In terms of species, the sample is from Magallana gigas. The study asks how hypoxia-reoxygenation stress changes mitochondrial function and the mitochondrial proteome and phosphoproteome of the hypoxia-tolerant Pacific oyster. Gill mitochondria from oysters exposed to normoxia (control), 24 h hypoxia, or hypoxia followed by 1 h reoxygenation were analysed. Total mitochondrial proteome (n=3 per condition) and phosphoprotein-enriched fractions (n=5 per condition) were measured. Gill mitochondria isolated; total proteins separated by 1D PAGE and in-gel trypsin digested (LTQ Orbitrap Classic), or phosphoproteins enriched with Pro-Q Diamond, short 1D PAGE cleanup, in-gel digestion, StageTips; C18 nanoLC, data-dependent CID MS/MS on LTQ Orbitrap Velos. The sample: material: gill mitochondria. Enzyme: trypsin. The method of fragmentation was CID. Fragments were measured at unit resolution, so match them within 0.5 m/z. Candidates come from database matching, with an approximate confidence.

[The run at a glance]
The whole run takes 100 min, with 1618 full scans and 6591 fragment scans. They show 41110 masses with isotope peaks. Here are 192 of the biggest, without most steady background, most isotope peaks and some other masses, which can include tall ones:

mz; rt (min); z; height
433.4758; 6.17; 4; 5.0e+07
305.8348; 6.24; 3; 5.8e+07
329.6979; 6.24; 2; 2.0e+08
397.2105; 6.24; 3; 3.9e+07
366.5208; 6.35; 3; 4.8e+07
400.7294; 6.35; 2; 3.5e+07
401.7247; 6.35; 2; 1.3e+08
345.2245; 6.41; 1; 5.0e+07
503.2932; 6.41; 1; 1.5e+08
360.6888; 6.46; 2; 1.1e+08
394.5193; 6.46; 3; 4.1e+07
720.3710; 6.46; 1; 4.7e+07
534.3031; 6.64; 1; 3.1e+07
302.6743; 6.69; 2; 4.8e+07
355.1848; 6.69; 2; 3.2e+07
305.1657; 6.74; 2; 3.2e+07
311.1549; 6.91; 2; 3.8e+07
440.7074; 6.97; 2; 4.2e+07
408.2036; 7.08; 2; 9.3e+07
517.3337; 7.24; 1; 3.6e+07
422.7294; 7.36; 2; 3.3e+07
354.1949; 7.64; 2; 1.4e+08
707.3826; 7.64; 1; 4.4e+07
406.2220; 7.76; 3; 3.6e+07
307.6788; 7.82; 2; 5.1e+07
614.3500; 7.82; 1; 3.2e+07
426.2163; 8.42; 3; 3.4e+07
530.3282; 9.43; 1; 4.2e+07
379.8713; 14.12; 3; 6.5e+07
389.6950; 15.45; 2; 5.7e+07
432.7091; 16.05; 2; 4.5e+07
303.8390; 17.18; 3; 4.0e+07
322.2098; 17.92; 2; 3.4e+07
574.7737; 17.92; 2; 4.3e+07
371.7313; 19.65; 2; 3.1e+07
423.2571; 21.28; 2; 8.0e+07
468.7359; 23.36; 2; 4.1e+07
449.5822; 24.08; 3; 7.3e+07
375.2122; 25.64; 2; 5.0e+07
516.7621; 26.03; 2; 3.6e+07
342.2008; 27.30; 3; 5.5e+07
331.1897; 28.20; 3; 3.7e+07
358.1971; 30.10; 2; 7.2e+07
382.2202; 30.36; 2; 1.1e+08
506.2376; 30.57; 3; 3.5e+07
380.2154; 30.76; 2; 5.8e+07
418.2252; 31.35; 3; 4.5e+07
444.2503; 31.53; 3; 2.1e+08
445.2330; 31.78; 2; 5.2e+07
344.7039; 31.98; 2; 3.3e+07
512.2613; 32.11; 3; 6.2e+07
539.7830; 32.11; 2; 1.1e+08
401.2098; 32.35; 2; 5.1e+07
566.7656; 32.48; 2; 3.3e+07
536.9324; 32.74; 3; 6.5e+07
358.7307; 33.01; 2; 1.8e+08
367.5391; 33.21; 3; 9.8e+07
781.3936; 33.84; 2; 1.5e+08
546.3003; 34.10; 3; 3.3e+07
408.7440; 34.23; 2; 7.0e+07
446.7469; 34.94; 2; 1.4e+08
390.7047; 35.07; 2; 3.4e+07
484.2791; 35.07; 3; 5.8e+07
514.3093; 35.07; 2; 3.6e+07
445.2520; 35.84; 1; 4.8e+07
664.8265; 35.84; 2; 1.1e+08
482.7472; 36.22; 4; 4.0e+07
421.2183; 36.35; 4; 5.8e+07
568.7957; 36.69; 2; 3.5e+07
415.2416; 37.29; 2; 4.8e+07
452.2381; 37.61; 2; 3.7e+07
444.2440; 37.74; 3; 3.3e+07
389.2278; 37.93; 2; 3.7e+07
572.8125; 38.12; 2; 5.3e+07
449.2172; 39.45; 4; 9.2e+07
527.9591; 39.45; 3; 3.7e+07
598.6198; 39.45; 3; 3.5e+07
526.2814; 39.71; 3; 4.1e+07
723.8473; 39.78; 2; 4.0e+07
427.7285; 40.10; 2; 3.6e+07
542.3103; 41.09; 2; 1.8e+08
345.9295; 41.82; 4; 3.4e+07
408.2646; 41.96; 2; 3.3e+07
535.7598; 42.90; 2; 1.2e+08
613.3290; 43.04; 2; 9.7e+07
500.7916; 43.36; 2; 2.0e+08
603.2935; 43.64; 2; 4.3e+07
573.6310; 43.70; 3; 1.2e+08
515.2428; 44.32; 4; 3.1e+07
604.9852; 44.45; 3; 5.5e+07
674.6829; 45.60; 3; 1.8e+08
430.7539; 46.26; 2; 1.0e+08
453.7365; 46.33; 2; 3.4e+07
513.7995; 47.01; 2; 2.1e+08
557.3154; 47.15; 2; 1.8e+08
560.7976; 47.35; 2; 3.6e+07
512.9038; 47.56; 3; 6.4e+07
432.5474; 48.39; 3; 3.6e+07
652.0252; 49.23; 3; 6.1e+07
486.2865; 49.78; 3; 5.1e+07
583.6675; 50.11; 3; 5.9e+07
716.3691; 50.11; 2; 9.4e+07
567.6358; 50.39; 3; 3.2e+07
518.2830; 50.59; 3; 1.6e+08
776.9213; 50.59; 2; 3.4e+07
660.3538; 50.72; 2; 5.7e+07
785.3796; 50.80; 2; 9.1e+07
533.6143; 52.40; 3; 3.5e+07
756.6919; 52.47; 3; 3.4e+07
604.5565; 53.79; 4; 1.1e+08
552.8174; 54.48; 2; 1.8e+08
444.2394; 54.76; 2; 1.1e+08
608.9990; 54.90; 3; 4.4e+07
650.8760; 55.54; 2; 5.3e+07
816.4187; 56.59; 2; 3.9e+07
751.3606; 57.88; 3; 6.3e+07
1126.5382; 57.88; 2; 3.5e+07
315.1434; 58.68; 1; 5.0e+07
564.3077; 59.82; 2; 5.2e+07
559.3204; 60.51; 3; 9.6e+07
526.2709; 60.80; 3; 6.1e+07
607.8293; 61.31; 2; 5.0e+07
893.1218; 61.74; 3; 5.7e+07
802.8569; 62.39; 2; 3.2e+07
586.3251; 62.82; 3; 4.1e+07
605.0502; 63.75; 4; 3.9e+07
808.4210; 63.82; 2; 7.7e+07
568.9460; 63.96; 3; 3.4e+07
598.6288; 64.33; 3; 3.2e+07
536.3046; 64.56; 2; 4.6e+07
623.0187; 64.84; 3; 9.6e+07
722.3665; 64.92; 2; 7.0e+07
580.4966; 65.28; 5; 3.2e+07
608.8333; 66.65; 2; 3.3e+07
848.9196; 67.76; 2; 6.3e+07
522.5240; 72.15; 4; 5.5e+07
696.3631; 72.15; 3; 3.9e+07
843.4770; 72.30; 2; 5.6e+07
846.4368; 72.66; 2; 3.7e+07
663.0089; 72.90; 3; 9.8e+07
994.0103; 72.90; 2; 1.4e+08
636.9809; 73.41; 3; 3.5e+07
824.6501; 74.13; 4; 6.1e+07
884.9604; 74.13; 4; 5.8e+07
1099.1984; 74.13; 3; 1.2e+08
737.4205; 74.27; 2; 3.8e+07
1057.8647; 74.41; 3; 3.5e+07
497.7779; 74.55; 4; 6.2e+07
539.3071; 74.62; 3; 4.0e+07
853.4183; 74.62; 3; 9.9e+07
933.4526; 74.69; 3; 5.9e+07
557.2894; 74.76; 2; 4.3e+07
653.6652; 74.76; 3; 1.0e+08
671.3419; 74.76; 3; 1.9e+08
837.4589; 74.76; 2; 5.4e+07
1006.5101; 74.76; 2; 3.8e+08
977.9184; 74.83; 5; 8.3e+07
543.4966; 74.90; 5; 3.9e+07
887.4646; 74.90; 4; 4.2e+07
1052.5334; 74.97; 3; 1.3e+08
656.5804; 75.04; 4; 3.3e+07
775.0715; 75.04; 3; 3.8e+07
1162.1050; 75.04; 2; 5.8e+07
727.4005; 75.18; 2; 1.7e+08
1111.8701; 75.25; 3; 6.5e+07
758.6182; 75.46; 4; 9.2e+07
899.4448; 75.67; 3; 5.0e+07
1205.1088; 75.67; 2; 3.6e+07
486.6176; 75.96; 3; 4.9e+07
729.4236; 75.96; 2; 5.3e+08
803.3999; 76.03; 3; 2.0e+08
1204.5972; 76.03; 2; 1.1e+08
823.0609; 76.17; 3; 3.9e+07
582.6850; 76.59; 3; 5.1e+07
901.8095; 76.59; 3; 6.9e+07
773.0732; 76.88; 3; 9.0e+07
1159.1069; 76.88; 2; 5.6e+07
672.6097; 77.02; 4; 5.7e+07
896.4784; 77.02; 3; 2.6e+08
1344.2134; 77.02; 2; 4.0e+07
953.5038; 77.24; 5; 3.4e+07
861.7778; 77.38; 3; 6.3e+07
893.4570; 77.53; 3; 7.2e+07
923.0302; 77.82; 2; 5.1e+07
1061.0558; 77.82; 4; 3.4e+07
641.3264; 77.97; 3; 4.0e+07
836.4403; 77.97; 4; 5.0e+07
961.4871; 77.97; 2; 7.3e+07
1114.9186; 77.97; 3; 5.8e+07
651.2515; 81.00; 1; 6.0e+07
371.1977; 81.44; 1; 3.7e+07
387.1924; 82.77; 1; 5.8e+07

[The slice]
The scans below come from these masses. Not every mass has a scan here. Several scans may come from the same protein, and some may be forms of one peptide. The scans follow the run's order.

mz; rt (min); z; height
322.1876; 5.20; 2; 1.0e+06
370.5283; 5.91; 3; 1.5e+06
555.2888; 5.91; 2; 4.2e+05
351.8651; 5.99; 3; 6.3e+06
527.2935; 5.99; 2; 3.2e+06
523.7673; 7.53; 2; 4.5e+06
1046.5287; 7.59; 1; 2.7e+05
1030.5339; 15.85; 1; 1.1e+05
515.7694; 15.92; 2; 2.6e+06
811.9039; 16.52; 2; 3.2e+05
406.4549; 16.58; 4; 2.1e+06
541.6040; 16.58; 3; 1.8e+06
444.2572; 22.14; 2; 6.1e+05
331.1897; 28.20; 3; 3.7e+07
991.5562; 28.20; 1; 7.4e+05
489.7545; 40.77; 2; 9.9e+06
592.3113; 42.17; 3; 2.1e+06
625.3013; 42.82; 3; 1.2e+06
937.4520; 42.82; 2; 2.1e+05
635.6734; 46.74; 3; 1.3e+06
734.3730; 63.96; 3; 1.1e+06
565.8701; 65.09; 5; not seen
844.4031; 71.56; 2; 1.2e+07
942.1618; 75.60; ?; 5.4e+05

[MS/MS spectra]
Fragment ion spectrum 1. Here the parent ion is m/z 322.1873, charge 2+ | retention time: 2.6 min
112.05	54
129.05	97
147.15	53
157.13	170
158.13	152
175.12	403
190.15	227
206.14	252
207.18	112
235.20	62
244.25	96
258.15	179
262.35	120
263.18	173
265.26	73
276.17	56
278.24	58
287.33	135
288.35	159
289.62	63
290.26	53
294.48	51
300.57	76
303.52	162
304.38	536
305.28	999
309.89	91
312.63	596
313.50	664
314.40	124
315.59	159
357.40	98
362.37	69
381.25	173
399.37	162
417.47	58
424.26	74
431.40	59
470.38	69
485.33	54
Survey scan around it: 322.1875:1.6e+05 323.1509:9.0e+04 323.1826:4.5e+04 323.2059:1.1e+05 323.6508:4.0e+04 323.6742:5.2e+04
Rank 1: not identified

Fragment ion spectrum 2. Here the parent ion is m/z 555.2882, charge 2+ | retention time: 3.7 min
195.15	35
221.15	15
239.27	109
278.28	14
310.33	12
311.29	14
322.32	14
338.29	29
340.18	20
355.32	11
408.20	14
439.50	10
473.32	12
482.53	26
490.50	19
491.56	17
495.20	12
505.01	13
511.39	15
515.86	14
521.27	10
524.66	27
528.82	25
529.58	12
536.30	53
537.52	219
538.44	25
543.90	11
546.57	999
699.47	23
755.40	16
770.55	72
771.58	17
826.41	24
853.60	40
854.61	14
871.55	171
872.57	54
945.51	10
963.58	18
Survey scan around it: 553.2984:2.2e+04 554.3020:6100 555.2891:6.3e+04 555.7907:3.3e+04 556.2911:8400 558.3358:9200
Rank 1: THTATSGVAHK [near certain]
Protein: Propionyl-CoA carboxylase beta chain, mitochondrial (CGI_10018049, K1RNB5, Magallana gigas)
What each peak is:
- b2, 239.27
- y3-NH3, 338.29
- b3, 340.18
- y3, 355.32
- b10(2+), 482.53
- precursor-H2O(2+), 546.57
- y7, 699.47
- y8, 770.55
- y8 13C, 771.58
- b9, 826.41
- y9-H2O, 853.60
- y9, 871.55
- y9 13C, 872.57
- b10, 963.58

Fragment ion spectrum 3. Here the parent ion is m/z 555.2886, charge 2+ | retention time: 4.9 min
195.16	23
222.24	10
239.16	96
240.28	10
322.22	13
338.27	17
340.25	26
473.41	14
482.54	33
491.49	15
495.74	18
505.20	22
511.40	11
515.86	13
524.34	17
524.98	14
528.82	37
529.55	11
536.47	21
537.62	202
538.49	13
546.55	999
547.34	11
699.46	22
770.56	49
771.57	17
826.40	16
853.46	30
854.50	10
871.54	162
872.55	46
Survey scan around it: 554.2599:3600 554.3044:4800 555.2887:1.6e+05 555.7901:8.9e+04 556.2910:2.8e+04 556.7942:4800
Same precursor as scan 2. Shared peaks include that scan's b2, b3, b10(2+), y7, y8 and y9.
Rank 1: THTATSGVAHK [near certain]
Protein: Propionyl-CoA carboxylase beta chain, mitochondrial (CGI_10018049, K1RNB5, Magallana gigas)
What each peak is:
- b2, 239.16
- b3, 340.25
- b10(2+), 482.54
- precursor-H2O(2+), 546.55
- y7, 699.46
- y8, 770.56
- y8 13C, 771.57
- y9-H2O, 853.46
- y9, 871.54
- y9 13C, 872.55

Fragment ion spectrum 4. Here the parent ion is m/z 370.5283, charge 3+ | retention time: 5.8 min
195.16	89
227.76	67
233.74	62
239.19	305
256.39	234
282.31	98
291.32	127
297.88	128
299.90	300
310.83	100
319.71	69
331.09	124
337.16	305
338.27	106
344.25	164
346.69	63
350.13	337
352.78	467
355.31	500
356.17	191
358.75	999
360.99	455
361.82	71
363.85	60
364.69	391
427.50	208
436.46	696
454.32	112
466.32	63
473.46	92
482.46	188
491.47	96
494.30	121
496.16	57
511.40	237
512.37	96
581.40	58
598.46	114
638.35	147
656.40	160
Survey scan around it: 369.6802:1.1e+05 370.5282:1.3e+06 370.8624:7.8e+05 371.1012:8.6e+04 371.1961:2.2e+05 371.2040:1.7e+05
Same neutral mass as scan 2, in a different charge state, but 2 min later. The peaks in common include scan 2's b2, b10(2+) and y3.
Rank 1: THTATSGVAHK [near certain]
Protein: Propionyl-CoA carboxylase beta chain, mitochondrial (CGI_10018049, K1RNB5, Magallana gigas)
What each peak is:
- y4(2+), 227.76
- b2, 239.19
- y5(2+), 256.39
- y6(2+), 299.90
- b7-H2O(2+), 319.71
- y7(2+), 350.13
- y3, 355.31
- precursor-H2O(3+), 364.69
- y9-H2O(2+), 427.50
- y9(2+), 436.46
- y4, 454.32
- b10-H2O(2+), 473.46
- b10(2+), 482.46
- b5-H2O or y5-NH3, 494.30
- y5, 511.40
- y6, 598.46
- b7-H2O, 638.35
- b7, 656.40

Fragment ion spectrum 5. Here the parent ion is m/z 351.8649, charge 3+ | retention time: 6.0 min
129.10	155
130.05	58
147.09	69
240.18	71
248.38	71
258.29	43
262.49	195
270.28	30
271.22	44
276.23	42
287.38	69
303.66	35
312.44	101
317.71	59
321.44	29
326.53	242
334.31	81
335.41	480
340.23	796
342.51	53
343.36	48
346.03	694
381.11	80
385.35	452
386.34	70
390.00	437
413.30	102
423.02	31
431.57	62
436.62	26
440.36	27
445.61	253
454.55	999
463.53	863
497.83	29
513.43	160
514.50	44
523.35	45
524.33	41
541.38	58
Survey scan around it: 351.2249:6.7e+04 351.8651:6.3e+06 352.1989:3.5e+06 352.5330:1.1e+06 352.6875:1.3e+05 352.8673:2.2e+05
Rank 1: RIDKQHEK [near certain]
Protein: Propionyl-CoA carboxylase beta chain, mitochondrial (CGI_10018049, K1RNB5, Magallana gigas)
What each peak is:
- y1-H2O or a1, 129.10
- y6(3+) or y4-H2O(2+), 262.49
- b2, 270.28
- y4(2+), 271.22
- y2, 276.23
- b5-H2O(2+), 312.44
- b5(2+), 321.44
- y5(2+), 335.41
- precursor-H2O(3+), 346.03
- b3, 385.35
- b3 13C, 386.34
- b6(2+), 390.00
- y3, 413.30
- b7-H2O(2+), 445.61
- b7(2+), 454.55
- b4, 513.43
- b4 13C, 514.50
- y4-H2O, 523.35
- y4, 541.38

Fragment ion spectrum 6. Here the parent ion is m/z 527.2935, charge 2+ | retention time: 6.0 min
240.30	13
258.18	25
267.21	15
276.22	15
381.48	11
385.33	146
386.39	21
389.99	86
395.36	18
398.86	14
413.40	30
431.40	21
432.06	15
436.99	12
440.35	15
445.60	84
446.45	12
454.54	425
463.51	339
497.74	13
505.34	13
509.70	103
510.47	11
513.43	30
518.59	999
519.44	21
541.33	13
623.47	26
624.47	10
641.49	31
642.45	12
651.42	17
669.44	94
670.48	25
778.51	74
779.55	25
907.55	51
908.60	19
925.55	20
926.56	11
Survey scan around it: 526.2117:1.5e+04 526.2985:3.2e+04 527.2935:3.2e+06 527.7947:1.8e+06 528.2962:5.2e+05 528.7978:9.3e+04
The same neutral mass as scan 5, at another charge and at about the same time. Recurring here: that scan's b3, b4, b6(2+), b7(2+), y2 and y3.
Rank 1: RIDKQHEK [near certain]
Protein: Propionyl-CoA carboxylase beta chain, mitochondrial (CGI_10018049, K1RNB5, Magallana gigas)
What each peak is:
- y2-H2O, 258.18
- y2, 276.22
- b3, 385.33
- b3 13C, 386.39
- b6(2+), 389.99
- y3, 413.40
- b7(2+), 454.54
- b4, 513.43
- precursor-H2O(2+), 518.59
- b5-H2O, 623.47
- b5, 641.49
- b5 13C, 642.45
- y5, 669.44
- y5 13C, 670.48
- b6, 778.51
- b6 13C, 779.55
- b7, 907.55
- b7 13C, 908.60

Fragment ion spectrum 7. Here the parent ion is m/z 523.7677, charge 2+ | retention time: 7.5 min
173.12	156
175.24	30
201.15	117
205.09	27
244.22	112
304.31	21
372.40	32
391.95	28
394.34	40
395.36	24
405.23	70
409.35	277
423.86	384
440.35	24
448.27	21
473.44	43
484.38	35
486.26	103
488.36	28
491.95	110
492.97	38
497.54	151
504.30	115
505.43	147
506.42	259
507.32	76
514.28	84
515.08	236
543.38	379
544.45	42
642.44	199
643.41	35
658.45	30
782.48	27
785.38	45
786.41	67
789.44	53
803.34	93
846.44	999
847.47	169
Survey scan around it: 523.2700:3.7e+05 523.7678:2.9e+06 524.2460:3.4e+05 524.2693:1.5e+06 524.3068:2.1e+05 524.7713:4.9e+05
Rank 1: TVGM[Oxidation]VGNQPK [near certain]
Protein: Propionyl-CoA carboxylase beta chain, mitochondrial (CGI_10018049, K1RNB5, Magallana gigas)
What each peak is:
- a2, 173.12
- b2, 201.15
- y2, 244.22
- y3, 372.40
- b4, 405.23
- y8(2+), 423.86
- y9(2+), 473.44
- y4, 486.26
- b5, 504.30
- precursor-H2O(2+), 515.08
- y5, 543.38
- y5 13C, 544.45
- y6, 642.44
- y6 13C, 643.41
- b7-NH3, 658.45
- b8-H2O, 785.38
- b8-NH3, 786.41
- y7, 789.44
- b8, 803.34
- y8, 846.44
- y8 13C, 847.47

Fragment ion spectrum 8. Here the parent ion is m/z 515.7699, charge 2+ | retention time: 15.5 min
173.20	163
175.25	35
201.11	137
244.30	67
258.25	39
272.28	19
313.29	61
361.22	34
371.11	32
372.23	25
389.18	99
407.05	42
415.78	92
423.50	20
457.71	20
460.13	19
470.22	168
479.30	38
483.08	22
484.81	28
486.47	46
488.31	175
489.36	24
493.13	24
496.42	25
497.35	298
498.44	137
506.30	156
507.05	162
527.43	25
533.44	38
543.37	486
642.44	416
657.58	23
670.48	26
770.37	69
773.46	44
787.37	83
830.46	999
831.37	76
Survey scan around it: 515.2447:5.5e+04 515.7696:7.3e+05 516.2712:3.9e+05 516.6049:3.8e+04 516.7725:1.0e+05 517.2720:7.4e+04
Against scan 7, this peptide measures about 16.00 Da lighter. Shared peaks include scan 7's b2, y2, y4, y5 and y6. Shifted by that mass: scan 7's b4 to 389.18, b5 to 488.31, b8 to 787.37, y7 to 773.46, y8 to 830.46.
Rank 1: TVGMVGNQPK [near certain]
Protein: Propionyl-CoA carboxylase beta chain, mitochondrial (CGI_10018049, K1RNB5, Magallana gigas)
What each peak is:
- a2, 173.20
- b2, 201.11
- y2, 244.30
- b3, 258.25
- a4, 361.22
- b4, 389.18
- y8(2+), 415.78
- b5-H2O, 470.22
- y4, 486.47
- b5, 488.31
- b5 13C, 489.36
- precursor-H2O(2+), 507.05
- b6-H2O, 527.43
- y5, 543.37
- y6, 642.44
- b8-NH3, 770.37
- y7, 773.46
- b8, 787.37
- y8, 830.46
- y8 13C, 831.37

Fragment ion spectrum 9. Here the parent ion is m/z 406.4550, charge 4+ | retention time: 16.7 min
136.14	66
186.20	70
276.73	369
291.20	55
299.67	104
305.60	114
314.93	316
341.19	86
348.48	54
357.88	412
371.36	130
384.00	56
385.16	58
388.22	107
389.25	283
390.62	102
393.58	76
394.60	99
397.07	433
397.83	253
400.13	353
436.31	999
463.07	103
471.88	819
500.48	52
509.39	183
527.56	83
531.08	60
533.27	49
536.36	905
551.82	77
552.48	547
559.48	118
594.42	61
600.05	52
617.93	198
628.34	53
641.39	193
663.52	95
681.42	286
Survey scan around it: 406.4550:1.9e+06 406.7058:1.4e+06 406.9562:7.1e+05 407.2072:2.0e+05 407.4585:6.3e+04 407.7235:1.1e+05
Rank 1: GKDQAKNEAEYIEK [near certain]
Protein: Propionyl-CoA carboxylase beta chain, mitochondrial (CGI_10018049, K1RNB5, Magallana gigas)
What each peak is:
- imm(Y), 136.14
- b2, 186.20
- y4(2+), 276.73
- b6(2+) or b9(3+), 314.93
- y5(2+), 341.19
- b10(3+), 357.88
- y3-H2O, 371.36
- y3, 389.25
- b8(2+), 436.31
- b9-H2O(2+), 463.07
- b9(2+), 471.88
- b5, 500.48
- b10-H2O(2+), 527.56
- b10(2+), 536.36
- y4, 552.48
- b11(2+), 617.93
- b6, 628.34
- y5, 681.42

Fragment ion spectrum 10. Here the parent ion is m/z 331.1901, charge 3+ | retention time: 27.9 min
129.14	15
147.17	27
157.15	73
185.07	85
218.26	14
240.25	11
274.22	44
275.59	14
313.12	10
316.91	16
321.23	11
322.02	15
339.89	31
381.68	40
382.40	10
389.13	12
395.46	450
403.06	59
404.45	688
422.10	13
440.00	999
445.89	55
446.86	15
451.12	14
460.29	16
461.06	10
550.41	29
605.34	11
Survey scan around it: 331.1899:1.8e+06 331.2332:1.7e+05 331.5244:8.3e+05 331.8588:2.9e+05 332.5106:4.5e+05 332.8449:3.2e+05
Rank 1: AIQLYQQK [very likely] / LAEKFEVR [long shot]
The evidence is split between these peptides.
Protein: Allene oxide synthase-lipoxygenase protein (CGI_10026707, K1RCI8, Magallana gigas)
What each peak is for the leading candidate:
- y1, 147.17
- a2, 157.15
- b2, 185.07
- y3, 403.06
- y6(2+), 404.45

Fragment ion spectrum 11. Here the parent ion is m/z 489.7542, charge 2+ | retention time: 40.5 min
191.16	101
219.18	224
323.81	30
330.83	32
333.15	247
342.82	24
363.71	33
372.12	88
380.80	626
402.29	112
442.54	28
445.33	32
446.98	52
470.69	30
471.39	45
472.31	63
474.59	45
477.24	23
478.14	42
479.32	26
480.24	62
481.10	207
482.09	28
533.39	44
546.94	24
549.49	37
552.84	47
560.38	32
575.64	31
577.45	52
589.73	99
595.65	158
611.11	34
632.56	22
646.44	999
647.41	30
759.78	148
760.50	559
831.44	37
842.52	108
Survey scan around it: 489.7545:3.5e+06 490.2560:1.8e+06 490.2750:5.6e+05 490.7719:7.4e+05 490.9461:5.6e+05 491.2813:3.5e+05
Rank 1: FANPFPASK [near certain]
Protein: Propionyl-CoA carboxylase beta chain, mitochondrial (CGI_10018049, K1RNB5, Magallana gigas)
What each peak is:
- a2, 191.16
- b2, 219.18
- y6(2+), 323.81
- b3, 333.15
- y7(2+), 380.80
- y4, 402.29
- precursor-H2O(2+), 481.10
- b5-NH3, 560.38
- b5, 577.45
- y6, 646.44
- y6 13C, 647.41
- y7, 760.50
- y8, 831.44

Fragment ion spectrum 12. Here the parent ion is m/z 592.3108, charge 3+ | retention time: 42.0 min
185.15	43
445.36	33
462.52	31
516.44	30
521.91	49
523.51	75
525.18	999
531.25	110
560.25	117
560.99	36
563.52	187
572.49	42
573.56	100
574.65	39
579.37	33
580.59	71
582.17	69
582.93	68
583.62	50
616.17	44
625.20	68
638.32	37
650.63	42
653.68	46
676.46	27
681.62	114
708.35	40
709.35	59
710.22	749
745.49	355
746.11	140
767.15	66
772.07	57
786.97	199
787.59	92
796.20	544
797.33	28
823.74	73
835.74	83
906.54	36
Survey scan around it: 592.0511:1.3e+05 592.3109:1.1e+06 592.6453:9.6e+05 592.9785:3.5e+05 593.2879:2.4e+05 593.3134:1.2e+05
Rank 1: not identified

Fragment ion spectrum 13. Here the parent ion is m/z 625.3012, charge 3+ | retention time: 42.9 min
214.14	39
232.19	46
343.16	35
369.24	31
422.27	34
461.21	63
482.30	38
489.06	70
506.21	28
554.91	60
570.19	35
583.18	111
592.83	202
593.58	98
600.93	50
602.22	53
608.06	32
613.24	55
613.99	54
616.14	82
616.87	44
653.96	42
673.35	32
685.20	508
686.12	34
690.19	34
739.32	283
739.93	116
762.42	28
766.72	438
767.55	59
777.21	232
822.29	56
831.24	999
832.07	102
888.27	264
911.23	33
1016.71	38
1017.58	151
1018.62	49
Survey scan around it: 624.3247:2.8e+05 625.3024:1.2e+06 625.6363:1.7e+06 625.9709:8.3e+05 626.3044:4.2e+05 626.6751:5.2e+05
Rank 1: VNEYIAGSYDKPDGFAK [very likely]
Protein: Glucose-6-phosphate 1-dehydrogenase (A0A8W8M5I8, Magallana gigas)
What each peak is:
- b2, 214.14
- b3, 343.16
- y4, 422.27
- b4, 506.21
- y11(2+), 592.83
- b5-NH3, 602.22
- y6-H2O, 616.14
- b6-NH3, 673.35
- y13(2+), 685.20
- b6, 690.19
- y7, 762.42
- y14(2+), 766.72
- y15(2+), 831.24
- y16(2+), 888.27

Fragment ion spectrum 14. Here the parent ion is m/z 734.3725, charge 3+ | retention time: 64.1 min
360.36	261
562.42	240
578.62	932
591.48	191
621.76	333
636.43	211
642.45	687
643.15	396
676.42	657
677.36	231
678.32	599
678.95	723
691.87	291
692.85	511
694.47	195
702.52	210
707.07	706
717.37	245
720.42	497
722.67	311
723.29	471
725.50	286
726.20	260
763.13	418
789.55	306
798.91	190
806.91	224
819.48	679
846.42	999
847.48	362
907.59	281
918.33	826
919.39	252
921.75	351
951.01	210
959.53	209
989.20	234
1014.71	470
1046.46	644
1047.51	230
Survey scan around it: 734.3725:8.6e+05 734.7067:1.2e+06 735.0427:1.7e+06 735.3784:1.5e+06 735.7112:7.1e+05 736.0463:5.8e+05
Rank 1: IM[Oxidation]DQAMLVGAPVIGLNDSGGAR [toss-up] / IMDQAM[Oxidation]LVGAPVIGLNDSGGAR [long shot]
The doubt is over which residue is modified.
Protein: Propionyl-CoA carboxylase beta chain, mitochondrial (CGI_10018049, K1RNB5, Magallana gigas)
What each peak is for the leading candidate:
- y4, 360.36
- y6, 562.42
- y12(2+), 578.62
- b12(2+), 621.76
- y14(2+), 642.45
- y7, 676.42
- y7 13C, 677.36
- b13(2+), 678.32
- y15(2+), 691.87
- b14(2+), 707.07
- y8, 789.55
- b7, 819.48
- y9, 846.42
- y9 13C, 847.48
- b8, 918.33
- b8 13C, 919.39
- b18(2+), 921.75
- y10, 959.53
- b10, 1046.46
- b10 13C, 1047.51

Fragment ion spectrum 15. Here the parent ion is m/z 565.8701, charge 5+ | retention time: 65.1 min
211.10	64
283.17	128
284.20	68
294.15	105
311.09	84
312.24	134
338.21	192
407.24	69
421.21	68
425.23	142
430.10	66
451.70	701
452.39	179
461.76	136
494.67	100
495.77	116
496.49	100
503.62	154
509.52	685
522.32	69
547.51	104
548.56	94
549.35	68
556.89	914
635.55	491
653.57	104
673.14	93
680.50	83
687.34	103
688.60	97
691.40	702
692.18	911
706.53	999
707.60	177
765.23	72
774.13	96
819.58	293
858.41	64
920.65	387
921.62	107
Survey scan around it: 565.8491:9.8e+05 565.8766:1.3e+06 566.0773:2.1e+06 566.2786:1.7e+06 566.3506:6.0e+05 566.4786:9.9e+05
Rank 1: none found

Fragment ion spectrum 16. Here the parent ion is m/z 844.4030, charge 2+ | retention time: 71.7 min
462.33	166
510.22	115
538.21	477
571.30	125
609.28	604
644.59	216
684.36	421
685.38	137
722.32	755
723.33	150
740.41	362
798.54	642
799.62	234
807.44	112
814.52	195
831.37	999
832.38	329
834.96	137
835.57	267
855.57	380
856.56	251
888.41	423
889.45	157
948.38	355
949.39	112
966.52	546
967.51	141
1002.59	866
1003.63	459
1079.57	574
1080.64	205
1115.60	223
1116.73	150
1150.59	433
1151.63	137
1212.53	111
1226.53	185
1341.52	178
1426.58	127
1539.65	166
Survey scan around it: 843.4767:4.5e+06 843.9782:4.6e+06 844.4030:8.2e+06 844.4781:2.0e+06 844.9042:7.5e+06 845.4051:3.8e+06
Rank 1: no confident match

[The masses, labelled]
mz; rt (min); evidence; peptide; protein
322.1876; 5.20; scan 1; unknown; -
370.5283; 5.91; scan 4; THTATSGVAHK; Propionyl-CoA carboxylase beta chain, mitochondrial (K1RNB5)
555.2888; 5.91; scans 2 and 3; THTATSGVAHK; Propionyl-CoA carboxylase beta chain, mitochondrial (K1RNB5)
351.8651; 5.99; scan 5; RIDKQHEK; Propionyl-CoA carboxylase beta chain, mitochondrial (K1RNB5)
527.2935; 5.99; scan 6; RIDKQHEK; Propionyl-CoA carboxylase beta chain, mitochondrial (K1RNB5)
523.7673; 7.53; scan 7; TVGM[Oxidation]VGNQPK; Propionyl-CoA carboxylase beta chain, mitochondrial (K1RNB5)
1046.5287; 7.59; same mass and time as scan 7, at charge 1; TVGM[Oxidation]VGNQPK; Propionyl-CoA carboxylase beta chain, mitochondrial (K1RNB5)
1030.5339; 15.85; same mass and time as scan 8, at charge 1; TVGMVGNQPK; Propionyl-CoA carboxylase beta chain, mitochondrial (K1RNB5)
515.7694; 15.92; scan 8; TVGMVGNQPK; Propionyl-CoA carboxylase beta chain, mitochondrial (K1RNB5)
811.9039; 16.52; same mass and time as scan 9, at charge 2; GKDQAKNEAEYIEK; Propionyl-CoA carboxylase beta chain, mitochondrial (K1RNB5)
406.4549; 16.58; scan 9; GKDQAKNEAEYIEK; Propionyl-CoA carboxylase beta chain, mitochondrial (K1RNB5)
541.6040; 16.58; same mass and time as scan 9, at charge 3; GKDQAKNEAEYIEK; Propionyl-CoA carboxylase beta chain, mitochondrial (K1RNB5)
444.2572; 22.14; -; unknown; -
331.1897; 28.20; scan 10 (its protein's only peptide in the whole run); AIQLYQQK; Allene oxide synthase-lipoxygenase protein (K1RCI8) (rests on one peptide)
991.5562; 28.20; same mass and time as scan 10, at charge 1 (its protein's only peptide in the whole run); AIQLYQQK; Allene oxide synthase-lipoxygenase protein (K1RCI8) (rests on one peptide)
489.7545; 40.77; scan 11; FANPFPASK; Propionyl-CoA carboxylase beta chain, mitochondrial (K1RNB5)
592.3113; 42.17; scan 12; unknown; -
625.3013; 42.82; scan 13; VNEYIAGSYDKPDGFAK; Glucose-6-phosphate 1-dehydrogenase (A0A8W8M5I8)
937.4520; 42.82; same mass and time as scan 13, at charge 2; VNEYIAGSYDKPDGFAK; Glucose-6-phosphate 1-dehydrogenase (A0A8W8M5I8)
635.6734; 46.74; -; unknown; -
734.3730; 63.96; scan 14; IM[Oxidation]DQAMLVGAPVIGLNDSGGAR (site uncertain); Propionyl-CoA carboxylase beta chain, mitochondrial (K1RNB5)
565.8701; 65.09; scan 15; unknown; -
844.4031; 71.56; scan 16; unknown; -
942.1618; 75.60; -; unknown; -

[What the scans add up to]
- Scans 2, 3, 4, 5, 6, 7, 8, 9, 11 and 14: 6 peptides of Propionyl-CoA carboxylase beta chain, mitochondrial (CGI_10018049, K1RNB5, Magallana gigas). These scans cover residues 62-69, 150-171, 255-265, 357-366 and 481-503 of its 544 residues.